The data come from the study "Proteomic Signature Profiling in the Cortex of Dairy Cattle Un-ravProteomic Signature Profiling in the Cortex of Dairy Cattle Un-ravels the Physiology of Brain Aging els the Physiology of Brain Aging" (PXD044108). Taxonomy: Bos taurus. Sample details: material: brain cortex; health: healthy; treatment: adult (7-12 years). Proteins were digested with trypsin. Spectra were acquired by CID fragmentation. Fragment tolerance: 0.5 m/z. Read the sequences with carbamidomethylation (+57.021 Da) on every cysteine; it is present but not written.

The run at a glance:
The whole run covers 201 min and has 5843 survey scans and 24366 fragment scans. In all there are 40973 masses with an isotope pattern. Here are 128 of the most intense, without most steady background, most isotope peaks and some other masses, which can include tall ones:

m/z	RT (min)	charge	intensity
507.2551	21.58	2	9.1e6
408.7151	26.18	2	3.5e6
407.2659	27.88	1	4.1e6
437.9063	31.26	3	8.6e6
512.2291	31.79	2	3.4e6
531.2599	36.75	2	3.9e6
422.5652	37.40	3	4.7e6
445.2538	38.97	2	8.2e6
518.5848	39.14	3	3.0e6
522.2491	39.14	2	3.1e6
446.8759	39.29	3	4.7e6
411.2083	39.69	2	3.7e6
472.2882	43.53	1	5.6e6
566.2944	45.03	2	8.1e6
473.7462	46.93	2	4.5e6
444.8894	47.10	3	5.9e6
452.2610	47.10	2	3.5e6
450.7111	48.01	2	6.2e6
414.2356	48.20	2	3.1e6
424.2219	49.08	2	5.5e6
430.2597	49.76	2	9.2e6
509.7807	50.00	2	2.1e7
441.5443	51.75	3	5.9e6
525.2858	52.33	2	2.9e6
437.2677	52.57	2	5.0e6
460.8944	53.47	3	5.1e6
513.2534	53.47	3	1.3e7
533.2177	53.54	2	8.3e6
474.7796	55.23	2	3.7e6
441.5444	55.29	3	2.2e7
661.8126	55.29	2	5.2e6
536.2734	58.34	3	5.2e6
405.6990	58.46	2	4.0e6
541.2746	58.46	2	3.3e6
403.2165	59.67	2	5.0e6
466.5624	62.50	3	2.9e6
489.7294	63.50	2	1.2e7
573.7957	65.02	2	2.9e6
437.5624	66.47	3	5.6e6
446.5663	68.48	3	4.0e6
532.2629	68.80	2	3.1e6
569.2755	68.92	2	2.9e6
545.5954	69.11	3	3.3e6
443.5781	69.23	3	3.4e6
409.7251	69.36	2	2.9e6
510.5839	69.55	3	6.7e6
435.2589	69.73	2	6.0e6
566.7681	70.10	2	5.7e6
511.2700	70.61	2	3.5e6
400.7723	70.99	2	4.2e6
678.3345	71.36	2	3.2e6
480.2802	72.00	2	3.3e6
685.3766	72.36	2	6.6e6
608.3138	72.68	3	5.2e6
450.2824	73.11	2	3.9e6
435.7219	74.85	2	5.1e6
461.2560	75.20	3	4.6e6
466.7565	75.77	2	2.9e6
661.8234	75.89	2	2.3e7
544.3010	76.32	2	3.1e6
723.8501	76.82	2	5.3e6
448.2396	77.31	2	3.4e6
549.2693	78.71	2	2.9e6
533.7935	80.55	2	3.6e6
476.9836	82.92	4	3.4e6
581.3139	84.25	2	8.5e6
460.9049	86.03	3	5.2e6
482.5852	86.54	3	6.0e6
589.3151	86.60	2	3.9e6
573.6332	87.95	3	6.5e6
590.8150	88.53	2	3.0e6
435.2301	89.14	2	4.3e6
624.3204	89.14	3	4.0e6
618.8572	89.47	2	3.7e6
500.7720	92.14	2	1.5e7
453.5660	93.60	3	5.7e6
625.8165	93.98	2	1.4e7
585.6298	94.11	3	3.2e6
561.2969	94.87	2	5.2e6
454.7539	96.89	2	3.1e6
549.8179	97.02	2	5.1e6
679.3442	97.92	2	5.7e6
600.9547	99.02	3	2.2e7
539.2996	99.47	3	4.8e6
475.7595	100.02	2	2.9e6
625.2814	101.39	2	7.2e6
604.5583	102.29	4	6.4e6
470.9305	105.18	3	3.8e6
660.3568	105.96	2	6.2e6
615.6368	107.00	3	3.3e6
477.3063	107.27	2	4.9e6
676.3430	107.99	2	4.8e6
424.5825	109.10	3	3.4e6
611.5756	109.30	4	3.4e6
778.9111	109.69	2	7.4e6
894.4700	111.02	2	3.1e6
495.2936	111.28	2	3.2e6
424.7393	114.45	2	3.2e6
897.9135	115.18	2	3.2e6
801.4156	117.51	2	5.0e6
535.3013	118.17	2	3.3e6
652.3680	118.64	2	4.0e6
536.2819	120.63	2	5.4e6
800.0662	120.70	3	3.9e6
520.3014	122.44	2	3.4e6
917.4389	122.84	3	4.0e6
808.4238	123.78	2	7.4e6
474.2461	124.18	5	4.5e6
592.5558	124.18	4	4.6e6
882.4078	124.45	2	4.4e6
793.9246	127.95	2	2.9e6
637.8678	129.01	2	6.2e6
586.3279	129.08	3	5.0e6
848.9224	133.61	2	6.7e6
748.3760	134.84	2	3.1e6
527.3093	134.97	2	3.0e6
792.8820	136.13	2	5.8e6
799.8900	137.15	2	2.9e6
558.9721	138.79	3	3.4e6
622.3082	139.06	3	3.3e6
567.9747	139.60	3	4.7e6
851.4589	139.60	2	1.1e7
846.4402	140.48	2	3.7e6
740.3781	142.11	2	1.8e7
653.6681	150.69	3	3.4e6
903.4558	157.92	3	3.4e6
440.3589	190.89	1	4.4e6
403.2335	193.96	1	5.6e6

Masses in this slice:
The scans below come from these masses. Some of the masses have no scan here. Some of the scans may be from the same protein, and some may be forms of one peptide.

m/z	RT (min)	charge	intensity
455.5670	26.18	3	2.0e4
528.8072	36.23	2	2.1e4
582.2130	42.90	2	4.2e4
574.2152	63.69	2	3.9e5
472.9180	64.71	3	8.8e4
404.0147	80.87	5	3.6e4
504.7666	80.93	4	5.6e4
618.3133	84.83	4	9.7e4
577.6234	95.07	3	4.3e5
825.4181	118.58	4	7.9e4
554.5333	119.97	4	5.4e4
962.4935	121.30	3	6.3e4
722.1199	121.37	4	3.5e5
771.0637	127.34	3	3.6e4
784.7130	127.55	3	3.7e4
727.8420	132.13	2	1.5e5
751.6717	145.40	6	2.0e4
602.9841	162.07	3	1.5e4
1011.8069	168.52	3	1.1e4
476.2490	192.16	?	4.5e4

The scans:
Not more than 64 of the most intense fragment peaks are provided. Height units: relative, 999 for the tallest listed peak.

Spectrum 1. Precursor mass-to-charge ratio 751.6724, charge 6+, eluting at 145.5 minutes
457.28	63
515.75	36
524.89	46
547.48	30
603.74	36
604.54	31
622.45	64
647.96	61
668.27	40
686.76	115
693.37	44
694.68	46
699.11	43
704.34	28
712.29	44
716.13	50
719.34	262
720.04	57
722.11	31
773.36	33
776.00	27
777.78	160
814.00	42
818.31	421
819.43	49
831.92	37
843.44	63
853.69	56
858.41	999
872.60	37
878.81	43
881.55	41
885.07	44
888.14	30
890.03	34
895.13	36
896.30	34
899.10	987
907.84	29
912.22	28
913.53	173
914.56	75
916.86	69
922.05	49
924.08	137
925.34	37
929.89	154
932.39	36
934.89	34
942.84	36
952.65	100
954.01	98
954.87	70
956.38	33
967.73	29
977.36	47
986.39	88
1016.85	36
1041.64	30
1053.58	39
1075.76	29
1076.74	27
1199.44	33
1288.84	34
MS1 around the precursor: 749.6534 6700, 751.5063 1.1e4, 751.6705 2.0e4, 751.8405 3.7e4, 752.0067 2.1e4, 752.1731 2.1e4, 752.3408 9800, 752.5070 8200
Ions assigned: 693.37 (y6+); 1199.44 (y10+); 929.89 (y16++); 986.39 (y17++ +I); 913.53 (b8+); 914.56 (b8+ isotope)
Candidates:
* APHETYDVYCYVDHLDGDVFHITAPNKFTFEEAGEECK via the M+1 peak | 0.80
* APHETYDVYCYVDHLDGDVFHITAPN[+0.9840]KFTFEEAGEECK | 0.05
The extra dalton could be deamidation or an isotope peak.

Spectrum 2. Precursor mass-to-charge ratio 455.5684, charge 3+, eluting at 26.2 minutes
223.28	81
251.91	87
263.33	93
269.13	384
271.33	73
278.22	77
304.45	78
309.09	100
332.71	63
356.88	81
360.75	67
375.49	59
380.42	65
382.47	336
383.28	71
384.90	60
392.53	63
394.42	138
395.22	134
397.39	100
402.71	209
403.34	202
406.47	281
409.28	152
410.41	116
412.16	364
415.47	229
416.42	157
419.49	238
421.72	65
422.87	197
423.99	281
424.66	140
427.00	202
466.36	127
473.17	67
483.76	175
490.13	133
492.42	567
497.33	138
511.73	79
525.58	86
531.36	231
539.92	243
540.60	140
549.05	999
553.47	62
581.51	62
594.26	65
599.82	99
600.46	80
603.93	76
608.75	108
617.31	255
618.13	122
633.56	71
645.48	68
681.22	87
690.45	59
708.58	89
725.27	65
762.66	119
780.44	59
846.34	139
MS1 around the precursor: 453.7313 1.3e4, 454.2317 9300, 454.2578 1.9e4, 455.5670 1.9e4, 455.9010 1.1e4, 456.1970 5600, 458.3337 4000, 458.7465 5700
Ions assigned: 403.34 (y3+ +VER); 531.36 (y4+ +K); 645.48 (y5+ +N); 380.42 (y6++ +N); 846.34 (y7+ +S); 423.99 (y7++); 492.42 (y8++ +H); 549.05 (y9++ +I); 617.31 (y10++ +H); 412.16 (y10+++); 269.13 (b2+ +MH); 382.47 (b3+ +I); 383.28 (b3+ isotope)
Candidates:
* MHIHSNNKVER | 0.99

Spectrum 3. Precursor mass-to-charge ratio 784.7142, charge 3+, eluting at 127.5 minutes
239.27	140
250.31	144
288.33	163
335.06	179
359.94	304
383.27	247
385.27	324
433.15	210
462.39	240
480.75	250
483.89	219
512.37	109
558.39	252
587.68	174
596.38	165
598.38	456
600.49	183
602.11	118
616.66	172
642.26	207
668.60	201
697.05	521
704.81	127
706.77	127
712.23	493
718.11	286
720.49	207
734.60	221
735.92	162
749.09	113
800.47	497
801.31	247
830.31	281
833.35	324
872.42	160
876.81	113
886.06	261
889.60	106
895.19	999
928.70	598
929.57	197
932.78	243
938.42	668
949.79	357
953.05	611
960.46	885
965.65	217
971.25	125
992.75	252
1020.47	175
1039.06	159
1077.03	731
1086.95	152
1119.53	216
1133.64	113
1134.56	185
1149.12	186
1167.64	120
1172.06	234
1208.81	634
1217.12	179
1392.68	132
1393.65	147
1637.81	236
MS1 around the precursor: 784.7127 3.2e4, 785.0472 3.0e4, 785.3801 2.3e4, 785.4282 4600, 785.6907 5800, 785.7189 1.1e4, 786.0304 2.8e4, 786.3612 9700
Ions assigned: 385.27 (y3+ +LPR); 734.60 (y6+ +FSD); 960.46 (y8+ +PE); 480.75 (y8++); 616.66 (y11++ +SPS); 895.19 (y15++); 938.42 (y16++ +S); 718.11 (y18+++ +FE); 239.27 (b4++); 1208.81 (b10+); 1392.68 (b12+ +PS); 697.05 (b12++); 886.06 (y15-H2O++)
Candidates:
* SLFESWNEKSPSPEFSDLPR | 0.90

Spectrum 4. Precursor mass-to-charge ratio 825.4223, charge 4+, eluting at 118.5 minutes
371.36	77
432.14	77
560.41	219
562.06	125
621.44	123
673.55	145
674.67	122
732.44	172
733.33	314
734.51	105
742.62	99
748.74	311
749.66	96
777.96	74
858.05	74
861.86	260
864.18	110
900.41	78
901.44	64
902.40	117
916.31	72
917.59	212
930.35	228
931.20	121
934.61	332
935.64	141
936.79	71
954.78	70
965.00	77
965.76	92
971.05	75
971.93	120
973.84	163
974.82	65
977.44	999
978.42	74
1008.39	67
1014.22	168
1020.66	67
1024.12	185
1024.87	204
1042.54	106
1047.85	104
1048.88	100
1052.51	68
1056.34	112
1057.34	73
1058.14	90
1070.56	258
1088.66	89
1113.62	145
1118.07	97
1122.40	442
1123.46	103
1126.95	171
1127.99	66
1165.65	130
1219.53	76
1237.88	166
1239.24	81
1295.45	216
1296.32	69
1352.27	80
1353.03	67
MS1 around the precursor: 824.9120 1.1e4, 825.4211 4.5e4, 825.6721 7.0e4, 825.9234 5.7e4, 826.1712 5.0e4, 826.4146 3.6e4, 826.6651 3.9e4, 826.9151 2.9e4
Ions assigned: 432.14 (y3+ +QER); 560.41 (y4+ +K); 673.55 (y5+ +I); 934.61 (y7+ +NF); 1047.85 (y8+ +I); 861.86 (y15++); 930.35 (y16++ +H); 973.84 (y17++ +S); 1024.12 (y18++ +T); 1122.40 (y20++ +PV); 748.74 (y20+++); 1165.65 (y21++ +S); 1237.88 (y23++ +GS); 1295.45 (y24++ +D); 864.18 (y24+++); 371.36 (b3+ +KIE); 1126.95 (b22++); 1042.54 (b29+++); 917.59 (y7-NH3+); 935.64 (y7+ isotope)
Candidates:
* KIEPELDGSSPVTSHDSSTNGLINFIKQER | 0.99

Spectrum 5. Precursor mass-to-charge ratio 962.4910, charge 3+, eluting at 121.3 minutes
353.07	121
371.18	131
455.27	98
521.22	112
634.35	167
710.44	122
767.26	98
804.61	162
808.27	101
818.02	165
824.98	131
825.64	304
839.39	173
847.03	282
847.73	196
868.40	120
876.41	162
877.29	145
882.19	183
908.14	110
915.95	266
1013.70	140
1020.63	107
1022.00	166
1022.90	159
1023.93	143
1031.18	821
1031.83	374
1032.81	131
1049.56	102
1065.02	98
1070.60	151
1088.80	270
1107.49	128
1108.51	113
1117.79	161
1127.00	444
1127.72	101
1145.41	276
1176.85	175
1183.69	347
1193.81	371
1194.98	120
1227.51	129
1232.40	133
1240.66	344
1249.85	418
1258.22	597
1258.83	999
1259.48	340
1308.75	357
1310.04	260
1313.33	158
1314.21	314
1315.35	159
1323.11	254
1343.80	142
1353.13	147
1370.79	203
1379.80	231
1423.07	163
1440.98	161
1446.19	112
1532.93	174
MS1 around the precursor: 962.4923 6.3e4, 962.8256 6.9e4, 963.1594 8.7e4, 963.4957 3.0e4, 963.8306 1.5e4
Relative to scan 4, the neutral mass is about 413.21 Da lighter. The peaks in common include that scan's b3+ and b22++. Shifted by that mass, divided by the ion's charge: scan 4's y8+ to 634.35 (y5+ here), y17++ to 767.26 (y14++ here), y20++ to 915.95 (y17++ here), y23++ to 1031.18 (y20++ here).
Ions assigned: 634.35 (y5+); 804.61 (y7+ +GL); 1193.81 (y11+); 1308.75 (y12+ +D); 1532.93 (y14+ +SH); 767.26 (y14++); 915.95 (y17++ +PVT); 1031.18 (y20++ +GSS); 1145.41 (y22++ +LD); 1258.22 (y24++ +PE); 839.39 (y24+++); 1323.11 (y25++ +E); 371.18 (b3+ +KIE); 710.44 (b6+ +PEL); 825.64 (b7+ +D); 1440.98 (b14+); 847.03 (b16++ +HD); 1127.00 (b22++); 1176.85 (y11-NH3+); 1117.79 (b22-H2O++); 876.41 (b25+++ or y25-H2O+++); 1088.80 (y21++ or y10-H2O+); 1194.98 (y11+ isotope)
Candidates:
* KIEPELDGSSPVTSHDSSTNGLINFIK | 0.99

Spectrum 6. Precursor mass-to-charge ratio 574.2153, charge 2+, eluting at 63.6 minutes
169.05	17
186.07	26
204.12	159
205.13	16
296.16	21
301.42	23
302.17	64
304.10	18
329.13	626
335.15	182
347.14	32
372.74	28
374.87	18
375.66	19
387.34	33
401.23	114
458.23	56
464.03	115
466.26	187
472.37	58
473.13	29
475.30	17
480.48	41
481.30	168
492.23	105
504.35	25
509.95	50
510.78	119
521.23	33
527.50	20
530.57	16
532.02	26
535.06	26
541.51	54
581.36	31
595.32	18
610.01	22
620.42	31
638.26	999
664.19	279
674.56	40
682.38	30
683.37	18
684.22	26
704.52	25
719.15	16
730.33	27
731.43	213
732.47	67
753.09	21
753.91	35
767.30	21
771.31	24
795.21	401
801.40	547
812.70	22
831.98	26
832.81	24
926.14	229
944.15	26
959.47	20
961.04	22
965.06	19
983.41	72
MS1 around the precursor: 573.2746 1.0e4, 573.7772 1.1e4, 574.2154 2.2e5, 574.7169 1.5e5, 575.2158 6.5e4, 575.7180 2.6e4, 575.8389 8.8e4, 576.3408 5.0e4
Ions assigned: 204.12 (y2+ +GK); 335.15 (y3+ +M); 466.26 (y4+ +M); 581.36 (y5+ +D); 638.26 (y6+ +G); 801.40 (y7+ +Y); 401.23 (y7++); 481.30 (y8++ +C); 347.14 (b3+ +EGC); 186.07 (y2-H2O+); 169.05 (b2-H2O+); 329.13 (b3-H2O+); 492.23 (b4-H2O+); 664.19 (b6-H2O+); 795.21 (b7-H2O+); 926.14 (b8-H2O+)
Candidates:
* EGCYGDMMGK | 0.99

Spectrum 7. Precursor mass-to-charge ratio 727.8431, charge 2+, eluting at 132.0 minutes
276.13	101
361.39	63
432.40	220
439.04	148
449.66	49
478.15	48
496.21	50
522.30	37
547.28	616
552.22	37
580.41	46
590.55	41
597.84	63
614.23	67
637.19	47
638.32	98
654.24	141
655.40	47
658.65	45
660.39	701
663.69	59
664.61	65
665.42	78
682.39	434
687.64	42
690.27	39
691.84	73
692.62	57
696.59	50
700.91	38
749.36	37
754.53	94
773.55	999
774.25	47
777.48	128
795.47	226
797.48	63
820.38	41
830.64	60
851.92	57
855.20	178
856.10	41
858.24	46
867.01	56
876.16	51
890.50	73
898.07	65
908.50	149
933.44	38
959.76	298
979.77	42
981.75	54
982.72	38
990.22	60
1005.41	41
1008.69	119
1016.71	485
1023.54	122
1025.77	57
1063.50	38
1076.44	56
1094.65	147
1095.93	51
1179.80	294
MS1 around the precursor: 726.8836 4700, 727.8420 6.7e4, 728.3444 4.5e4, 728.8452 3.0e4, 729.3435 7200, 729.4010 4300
Ions assigned: 361.39 (y3+ +SVR); 432.40 (y4+ +A); 547.28 (y5+ +D); 660.39 (y6+ +L); 773.55 (y7+ +L); 959.76 (y8+ +W); 1016.71 (y9+ +G); 1179.80 (y10+ +Y); 590.55 (y10++); 276.13 (b2+ +CD); 496.21 (b4+ +YG); 682.39 (b5+ +W); 795.47 (b6+ +L); 908.50 (b7+ +L); 1023.54 (b8+ +D); 1094.65 (b9+ +A); 777.48 (b6-H2O+); 890.50 (b7-H2O+); 654.24 (a5+)
Candidates:
* CDYGWLLDASVR | 0.99

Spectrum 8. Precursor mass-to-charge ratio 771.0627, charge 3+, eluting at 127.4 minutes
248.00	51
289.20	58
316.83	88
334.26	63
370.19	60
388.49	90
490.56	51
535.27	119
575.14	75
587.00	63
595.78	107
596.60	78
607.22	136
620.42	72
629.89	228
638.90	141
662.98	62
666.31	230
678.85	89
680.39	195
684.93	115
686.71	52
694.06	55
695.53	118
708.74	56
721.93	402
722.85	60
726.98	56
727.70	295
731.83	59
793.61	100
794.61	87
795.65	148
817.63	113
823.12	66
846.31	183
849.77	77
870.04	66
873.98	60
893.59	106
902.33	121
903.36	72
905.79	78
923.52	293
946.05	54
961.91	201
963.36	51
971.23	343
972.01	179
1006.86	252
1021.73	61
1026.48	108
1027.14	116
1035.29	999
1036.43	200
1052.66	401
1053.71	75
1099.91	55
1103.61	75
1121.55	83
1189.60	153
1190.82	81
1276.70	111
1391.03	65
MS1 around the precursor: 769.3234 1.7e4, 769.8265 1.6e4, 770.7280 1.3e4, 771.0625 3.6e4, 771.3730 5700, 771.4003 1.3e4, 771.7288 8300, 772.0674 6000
Ions assigned: 289.20 (y2+ +NR); 388.49 (y3+ +V); 535.27 (y4+ +F); 666.31 (y5+ +M); 923.52 (y7+ +EQ); 1052.66 (y8+ +E); 1189.60 (y9+ +H); 1276.70 (y10+ +S); 638.90 (y10++); 695.53 (y11++ +L); 795.65 (y13++ +SI); 846.31 (y14++ +T); 902.33 (y15++ +L); 971.23 (y16++ +H); 1006.86 (y17++ +A); 1035.29 (y18++ +G); 620.42 (b6+); 1121.55 (b11+); 823.12 (b15++); 1103.61 (b11-H2O+); 629.89 (b12++ or y10-H2O++); 893.59 (a9+ or y15-H2O++); 961.91 (b17++ or y16-H2O++); 1053.71 (y8+ isotope)
Candidates:
* LQGAHLTSILSHEEQMFVNR via the M+1 peak | 0.90

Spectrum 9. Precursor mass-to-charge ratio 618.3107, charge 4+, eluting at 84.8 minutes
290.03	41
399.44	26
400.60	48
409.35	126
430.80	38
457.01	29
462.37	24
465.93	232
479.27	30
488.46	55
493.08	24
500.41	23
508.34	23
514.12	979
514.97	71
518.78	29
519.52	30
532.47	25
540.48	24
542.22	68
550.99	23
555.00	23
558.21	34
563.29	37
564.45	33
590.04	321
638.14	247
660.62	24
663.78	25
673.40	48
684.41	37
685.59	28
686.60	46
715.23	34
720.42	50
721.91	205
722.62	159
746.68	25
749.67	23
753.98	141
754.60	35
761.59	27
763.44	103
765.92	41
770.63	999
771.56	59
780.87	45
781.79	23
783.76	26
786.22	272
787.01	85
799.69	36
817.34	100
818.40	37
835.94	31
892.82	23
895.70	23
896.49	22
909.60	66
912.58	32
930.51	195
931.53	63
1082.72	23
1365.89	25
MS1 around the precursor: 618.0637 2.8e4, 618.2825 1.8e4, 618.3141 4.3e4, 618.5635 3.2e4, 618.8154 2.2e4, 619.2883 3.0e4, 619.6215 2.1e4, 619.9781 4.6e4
Ions assigned: 290.03 (y2+ +DR); 532.47 (y4+ +IE); 638.14 (y11++); 721.91 (y13++ +PA); 770.63 (y14++ +P); 514.12 (y14+++); 753.98 (y20+++); 590.04 (b11-H2O++)
Candidates:
* IPN[+0.9840]KFQSDPPAPSDDSIKIEDR | 0.55
* IPNKFQ[+0.9840]SDPPAPSDDSIKIEDR | 0.30
* IPNKFQSDPPAPSDDSIKIEDR via the M+1 peak | 0.05

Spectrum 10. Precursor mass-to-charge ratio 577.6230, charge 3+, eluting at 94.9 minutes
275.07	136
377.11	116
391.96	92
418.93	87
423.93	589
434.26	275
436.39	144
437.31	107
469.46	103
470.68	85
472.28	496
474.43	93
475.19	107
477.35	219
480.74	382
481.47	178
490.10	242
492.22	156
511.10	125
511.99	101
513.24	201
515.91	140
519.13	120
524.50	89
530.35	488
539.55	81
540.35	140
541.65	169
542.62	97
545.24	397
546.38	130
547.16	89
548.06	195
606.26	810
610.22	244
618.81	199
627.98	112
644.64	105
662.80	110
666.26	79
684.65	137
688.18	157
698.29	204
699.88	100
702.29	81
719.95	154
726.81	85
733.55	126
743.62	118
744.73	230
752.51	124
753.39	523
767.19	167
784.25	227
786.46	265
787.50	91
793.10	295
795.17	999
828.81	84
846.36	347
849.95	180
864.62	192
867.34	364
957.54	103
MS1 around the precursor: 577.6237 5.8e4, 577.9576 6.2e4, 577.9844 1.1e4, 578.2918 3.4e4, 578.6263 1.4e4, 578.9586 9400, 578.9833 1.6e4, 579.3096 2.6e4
Ions assigned: 275.07 (y2+ +QK); 477.35 (y4+ +MA); 606.26 (y5+ +E); 753.39 (y6+ +F); 867.34 (y7+ +N); 434.26 (y7++); 744.73 (y12++); 795.17 (y13++ +T); 530.35 (y13+++); 864.62 (b8+); 490.10 (b9++ +N); 627.98 (b11++ +FE); 793.10 (b14++ +MAQ); 423.93 (b8-H2O++); 480.74 (b9-H2O++)
Candidates:
* AATSRYTLNFEMAQK | 0.99

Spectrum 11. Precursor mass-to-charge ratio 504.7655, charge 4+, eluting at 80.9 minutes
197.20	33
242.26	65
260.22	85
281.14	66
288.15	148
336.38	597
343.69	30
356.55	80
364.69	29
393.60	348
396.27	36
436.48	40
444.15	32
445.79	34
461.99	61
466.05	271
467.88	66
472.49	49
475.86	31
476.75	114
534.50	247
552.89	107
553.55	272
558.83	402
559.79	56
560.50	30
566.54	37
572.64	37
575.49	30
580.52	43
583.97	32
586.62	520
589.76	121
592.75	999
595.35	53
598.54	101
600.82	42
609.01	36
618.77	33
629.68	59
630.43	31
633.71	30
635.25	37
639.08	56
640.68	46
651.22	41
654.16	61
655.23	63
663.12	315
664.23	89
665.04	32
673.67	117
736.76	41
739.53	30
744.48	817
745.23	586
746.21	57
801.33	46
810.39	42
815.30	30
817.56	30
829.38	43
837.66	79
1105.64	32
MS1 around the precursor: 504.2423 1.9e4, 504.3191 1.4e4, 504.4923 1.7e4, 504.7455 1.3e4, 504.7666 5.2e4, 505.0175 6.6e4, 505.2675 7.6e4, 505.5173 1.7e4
Ions assigned: 336.38 (y5++); 466.05 (y8++ +GSD); 534.50 (y9++ +H); 598.54 (y10++ +Q); 663.12 (y11++ +E); 744.48 (y12++ +Y); 837.66 (y13++ +W); 558.83 (y13+++); 592.75 (y14+++ +T); 242.26 (b2+ +LK); 673.67 (b11++); 589.76 (y10-NH3++ or y10-H2O++)
Candidates:
* LKTWYEQHGSDLNLRR | 0.99

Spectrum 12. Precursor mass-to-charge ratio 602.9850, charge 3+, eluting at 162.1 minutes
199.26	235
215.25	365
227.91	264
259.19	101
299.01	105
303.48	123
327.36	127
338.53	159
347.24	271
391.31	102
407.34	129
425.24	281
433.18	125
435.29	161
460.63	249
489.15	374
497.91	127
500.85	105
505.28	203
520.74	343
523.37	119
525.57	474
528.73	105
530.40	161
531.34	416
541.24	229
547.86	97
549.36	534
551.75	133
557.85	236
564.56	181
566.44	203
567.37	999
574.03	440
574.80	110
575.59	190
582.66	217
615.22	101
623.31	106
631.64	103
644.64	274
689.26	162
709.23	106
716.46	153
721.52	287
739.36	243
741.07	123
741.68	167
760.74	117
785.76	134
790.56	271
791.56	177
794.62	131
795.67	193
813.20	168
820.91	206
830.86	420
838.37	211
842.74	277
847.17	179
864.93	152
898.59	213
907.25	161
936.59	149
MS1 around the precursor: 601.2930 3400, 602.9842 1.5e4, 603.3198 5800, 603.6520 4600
Ions assigned: 531.34 (y5+); 525.57 (y9++); 575.59 (y10++ +V); 741.07 (y13++ +TET); 790.56 (y14++ +V); 847.17 (y15++ +L); 327.36 (b3+ +NLV); 795.67 (b14++); 830.86 (b15++ +A)
Candidates:
* NLVTETVMQM[+15.9949]LVDVAK | 0.85
* NLVTETVM[+15.9949]QMLVDVAK | 0.15
Localization is not certain.

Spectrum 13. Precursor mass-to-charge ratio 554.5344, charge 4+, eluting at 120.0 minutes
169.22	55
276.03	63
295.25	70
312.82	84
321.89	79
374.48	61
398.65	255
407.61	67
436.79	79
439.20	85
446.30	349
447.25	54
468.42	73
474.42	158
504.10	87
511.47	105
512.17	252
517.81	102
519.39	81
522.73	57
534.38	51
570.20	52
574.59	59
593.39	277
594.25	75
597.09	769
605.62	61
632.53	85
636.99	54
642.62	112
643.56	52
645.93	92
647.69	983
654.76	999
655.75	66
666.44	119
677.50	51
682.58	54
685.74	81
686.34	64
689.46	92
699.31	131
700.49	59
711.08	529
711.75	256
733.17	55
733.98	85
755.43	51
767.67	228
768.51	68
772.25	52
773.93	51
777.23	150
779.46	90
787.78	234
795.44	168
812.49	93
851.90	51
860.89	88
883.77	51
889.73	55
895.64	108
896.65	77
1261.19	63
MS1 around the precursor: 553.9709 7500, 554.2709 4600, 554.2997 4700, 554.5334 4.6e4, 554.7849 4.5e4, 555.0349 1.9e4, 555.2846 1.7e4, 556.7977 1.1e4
Ions assigned: 446.30 (y4+); 642.62 (y6+ +PV); 321.89 (y6++); 779.46 (y7+ +H); 517.81 (y9++ +VR); 597.09 (y11++ +AS); 654.76 (y12++ +D); 436.79 (y12+++); 711.08 (y13++ +L); 474.42 (y13+++); 767.67 (y14++ +L); 860.89 (y15++ +W); 593.39 (y16+++ +G); 647.69 (y17+++ +Y); 276.03 (b2+ +CD); 439.20 (b3+ +Y); 795.44 (b6+ +GWL); 787.78 (b13++); 777.23 (b6-H2O+); 512.17 (y14+++ or b8++); 447.25 (y4+ isotope); 643.56 (y6+ isotope)
Candidates:
* CDYGWLLDASVRHPVTVAR | 0.99

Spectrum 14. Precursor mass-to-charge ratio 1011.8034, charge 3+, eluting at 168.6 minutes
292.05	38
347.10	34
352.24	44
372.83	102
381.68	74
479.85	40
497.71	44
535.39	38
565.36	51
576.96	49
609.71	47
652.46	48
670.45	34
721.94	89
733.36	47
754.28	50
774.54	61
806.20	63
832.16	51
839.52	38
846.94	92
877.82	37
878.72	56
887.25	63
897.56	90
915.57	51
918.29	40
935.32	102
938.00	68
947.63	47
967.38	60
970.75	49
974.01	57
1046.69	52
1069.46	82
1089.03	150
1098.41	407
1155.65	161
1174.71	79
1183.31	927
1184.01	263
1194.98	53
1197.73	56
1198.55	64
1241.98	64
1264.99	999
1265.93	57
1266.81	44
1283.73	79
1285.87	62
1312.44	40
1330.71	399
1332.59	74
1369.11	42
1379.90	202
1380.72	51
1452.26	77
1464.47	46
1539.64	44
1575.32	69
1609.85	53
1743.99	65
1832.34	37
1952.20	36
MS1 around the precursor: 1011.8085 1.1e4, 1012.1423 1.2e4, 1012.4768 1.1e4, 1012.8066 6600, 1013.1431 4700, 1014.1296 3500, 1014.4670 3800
Ions assigned: 1183.31 (y21++); 1264.99 (y22++ +Y); 887.25 (y23+++ +M); 1379.90 (y24++ +V); 839.52 (b7+); 1312.44 (b11+); 1089.03 (y19-H2O++); 1197.73 (b22-H2O++); 347.10 (a3+); 1098.41 (y19++ or b20-H2O++)
Candidates:
* CDVMYGIEDTQDTVSLTVEGVVFHYR | 0.90

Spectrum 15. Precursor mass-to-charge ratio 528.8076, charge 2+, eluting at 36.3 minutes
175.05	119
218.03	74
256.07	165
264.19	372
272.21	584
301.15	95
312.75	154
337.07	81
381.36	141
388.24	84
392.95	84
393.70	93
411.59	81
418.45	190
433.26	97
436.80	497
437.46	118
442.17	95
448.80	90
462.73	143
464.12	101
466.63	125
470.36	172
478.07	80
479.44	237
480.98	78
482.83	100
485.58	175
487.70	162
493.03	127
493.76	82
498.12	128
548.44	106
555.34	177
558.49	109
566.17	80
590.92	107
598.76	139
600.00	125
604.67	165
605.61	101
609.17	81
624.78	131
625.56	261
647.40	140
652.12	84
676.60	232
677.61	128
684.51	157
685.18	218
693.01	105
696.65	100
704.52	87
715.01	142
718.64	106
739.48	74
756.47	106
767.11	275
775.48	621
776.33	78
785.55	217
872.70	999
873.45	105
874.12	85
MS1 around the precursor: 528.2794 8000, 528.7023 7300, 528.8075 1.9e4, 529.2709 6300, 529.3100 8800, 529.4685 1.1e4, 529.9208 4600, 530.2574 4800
Ions assigned: 548.44 (y6+); 676.60 (y7+ +K); 775.48 (y8+ +V); 872.70 (y9+ +P); 436.80 (y9++); 485.58 (y10++ +P); 381.36 (b4+); 264.19 (b3-H2O+); 677.61 (y7+ isotope); 776.33 (y8+ isotope)
Candidates:
* SPPVKGSLSGK | 0.99

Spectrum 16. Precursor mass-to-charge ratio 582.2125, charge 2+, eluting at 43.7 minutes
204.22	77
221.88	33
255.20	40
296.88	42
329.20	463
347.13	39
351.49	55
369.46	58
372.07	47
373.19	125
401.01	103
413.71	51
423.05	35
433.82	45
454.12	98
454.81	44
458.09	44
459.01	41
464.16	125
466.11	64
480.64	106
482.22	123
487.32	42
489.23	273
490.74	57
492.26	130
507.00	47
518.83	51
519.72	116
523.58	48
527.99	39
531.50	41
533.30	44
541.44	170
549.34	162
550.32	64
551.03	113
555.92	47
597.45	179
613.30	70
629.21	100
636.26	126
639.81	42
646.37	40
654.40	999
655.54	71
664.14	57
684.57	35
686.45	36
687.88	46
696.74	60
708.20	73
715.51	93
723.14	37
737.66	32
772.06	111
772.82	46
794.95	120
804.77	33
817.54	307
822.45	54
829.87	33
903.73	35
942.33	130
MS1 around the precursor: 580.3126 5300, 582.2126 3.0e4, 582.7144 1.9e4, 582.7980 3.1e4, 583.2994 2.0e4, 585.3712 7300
Compared with scan 6, this peptide measures about 15.99 Da heavier. Recurring here: that scan's b3+ and y2+. Moved by the same mass, divided by the ion's charge: that scan's y5+ to 597.45, y6+ to 654.40, y7+ to 817.54, y8++ to 489.23.
Ions assigned: 204.22 (y2+ +GK); 597.45 (y5+ +DMM[+15.9949]); 654.40 (y6+ +G); 817.54 (y7+ +Y); 489.23 (y8++ +C); 347.13 (b3+ +EGC); 329.20 (b3-H2O+); 492.26 (b4-H2O+); 549.34 (b5-H2O+); 942.33 (b8-H2O+); 482.22 (y4+ or a4+); 550.32 (b5-H2O+ isotope); 655.54 (y6+ isotope)
Candidates:
* EGCYGDMM[+15.9949]GK | 0.85
* EGCYGDM[+15.9949]MGK | 0.15
Localization is not certain.

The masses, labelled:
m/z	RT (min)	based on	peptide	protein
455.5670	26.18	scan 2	MHIHSNNKVER	FOLH1
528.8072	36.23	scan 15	SPPVKGSLSGK	VCAN
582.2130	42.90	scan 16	EGCYGDMM[+15.9949]GK (site uncertain)	VCAN
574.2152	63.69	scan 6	EGCYGDMMGK	VCAN
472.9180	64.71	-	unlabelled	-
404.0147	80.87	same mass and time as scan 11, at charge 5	LKTWYEQHGSDLNLRR	GPI
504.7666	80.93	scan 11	LKTWYEQHGSDLNLRR	GPI
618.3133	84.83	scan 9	IPN[+0.9840]KFQSDPPAPSDDSIKIEDR (modification uncertain)	HEBP1
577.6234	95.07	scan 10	AATSRYTLNFEMAQK	VCAN
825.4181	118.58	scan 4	KIEPELDGSSPVTSHDSSTNGLINFIKQER	GPI
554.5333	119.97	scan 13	CDYGWLLDASVRHPVTVAR	VCAN
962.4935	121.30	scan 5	KIEPELDGSSPVTSHDSSTNGLINFIK	GPI
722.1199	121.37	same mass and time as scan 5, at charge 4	KIEPELDGSSPVTSHDSSTNGLINFIK	GPI
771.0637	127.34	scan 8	LQGAHLTSILSHEEQMFVNR via the M+1 peak	VCAN
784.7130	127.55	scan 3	SLFESWNEKSPSPEFSDLPR	FOLH1
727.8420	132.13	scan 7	CDYGWLLDASVR	VCAN
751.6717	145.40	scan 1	APHETYDVYCYVDHLDGDVFHITAPNKFTFEEAGEECK via the M+1 peak (uncertain)	VCAN
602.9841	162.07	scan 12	NLVTETVMQM[+15.9949]LVDVAK (site uncertain)	GPI
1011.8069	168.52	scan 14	CDVMYGIEDTQDTVSLTVEGVVFHYR	VCAN
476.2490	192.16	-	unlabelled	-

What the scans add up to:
- Scans 1, 6, 7, 8, 10, 13, 14, 15 and 16: 8 peptides of Versican core protein (VCAN, P81282). These scans cover residues 29-39, 131-171, 216-225, 235-272, 295-313 and 3184-3203 of its 3381 residues.
- Scans 2 and 3: 2 peptides of glutamate carboxypeptidase II (FOLH1, F1MUP1). These scans cover residues 348-358 and 496-515 of its 754 residues.
- Scans 4, 5, 11 and 12: 4 peptides of Glucose-6-phosphate isomerase (GPI, Q3ZBD7). These scans cover residues 13-28, 58-73 and 524-553 of its 557 residues.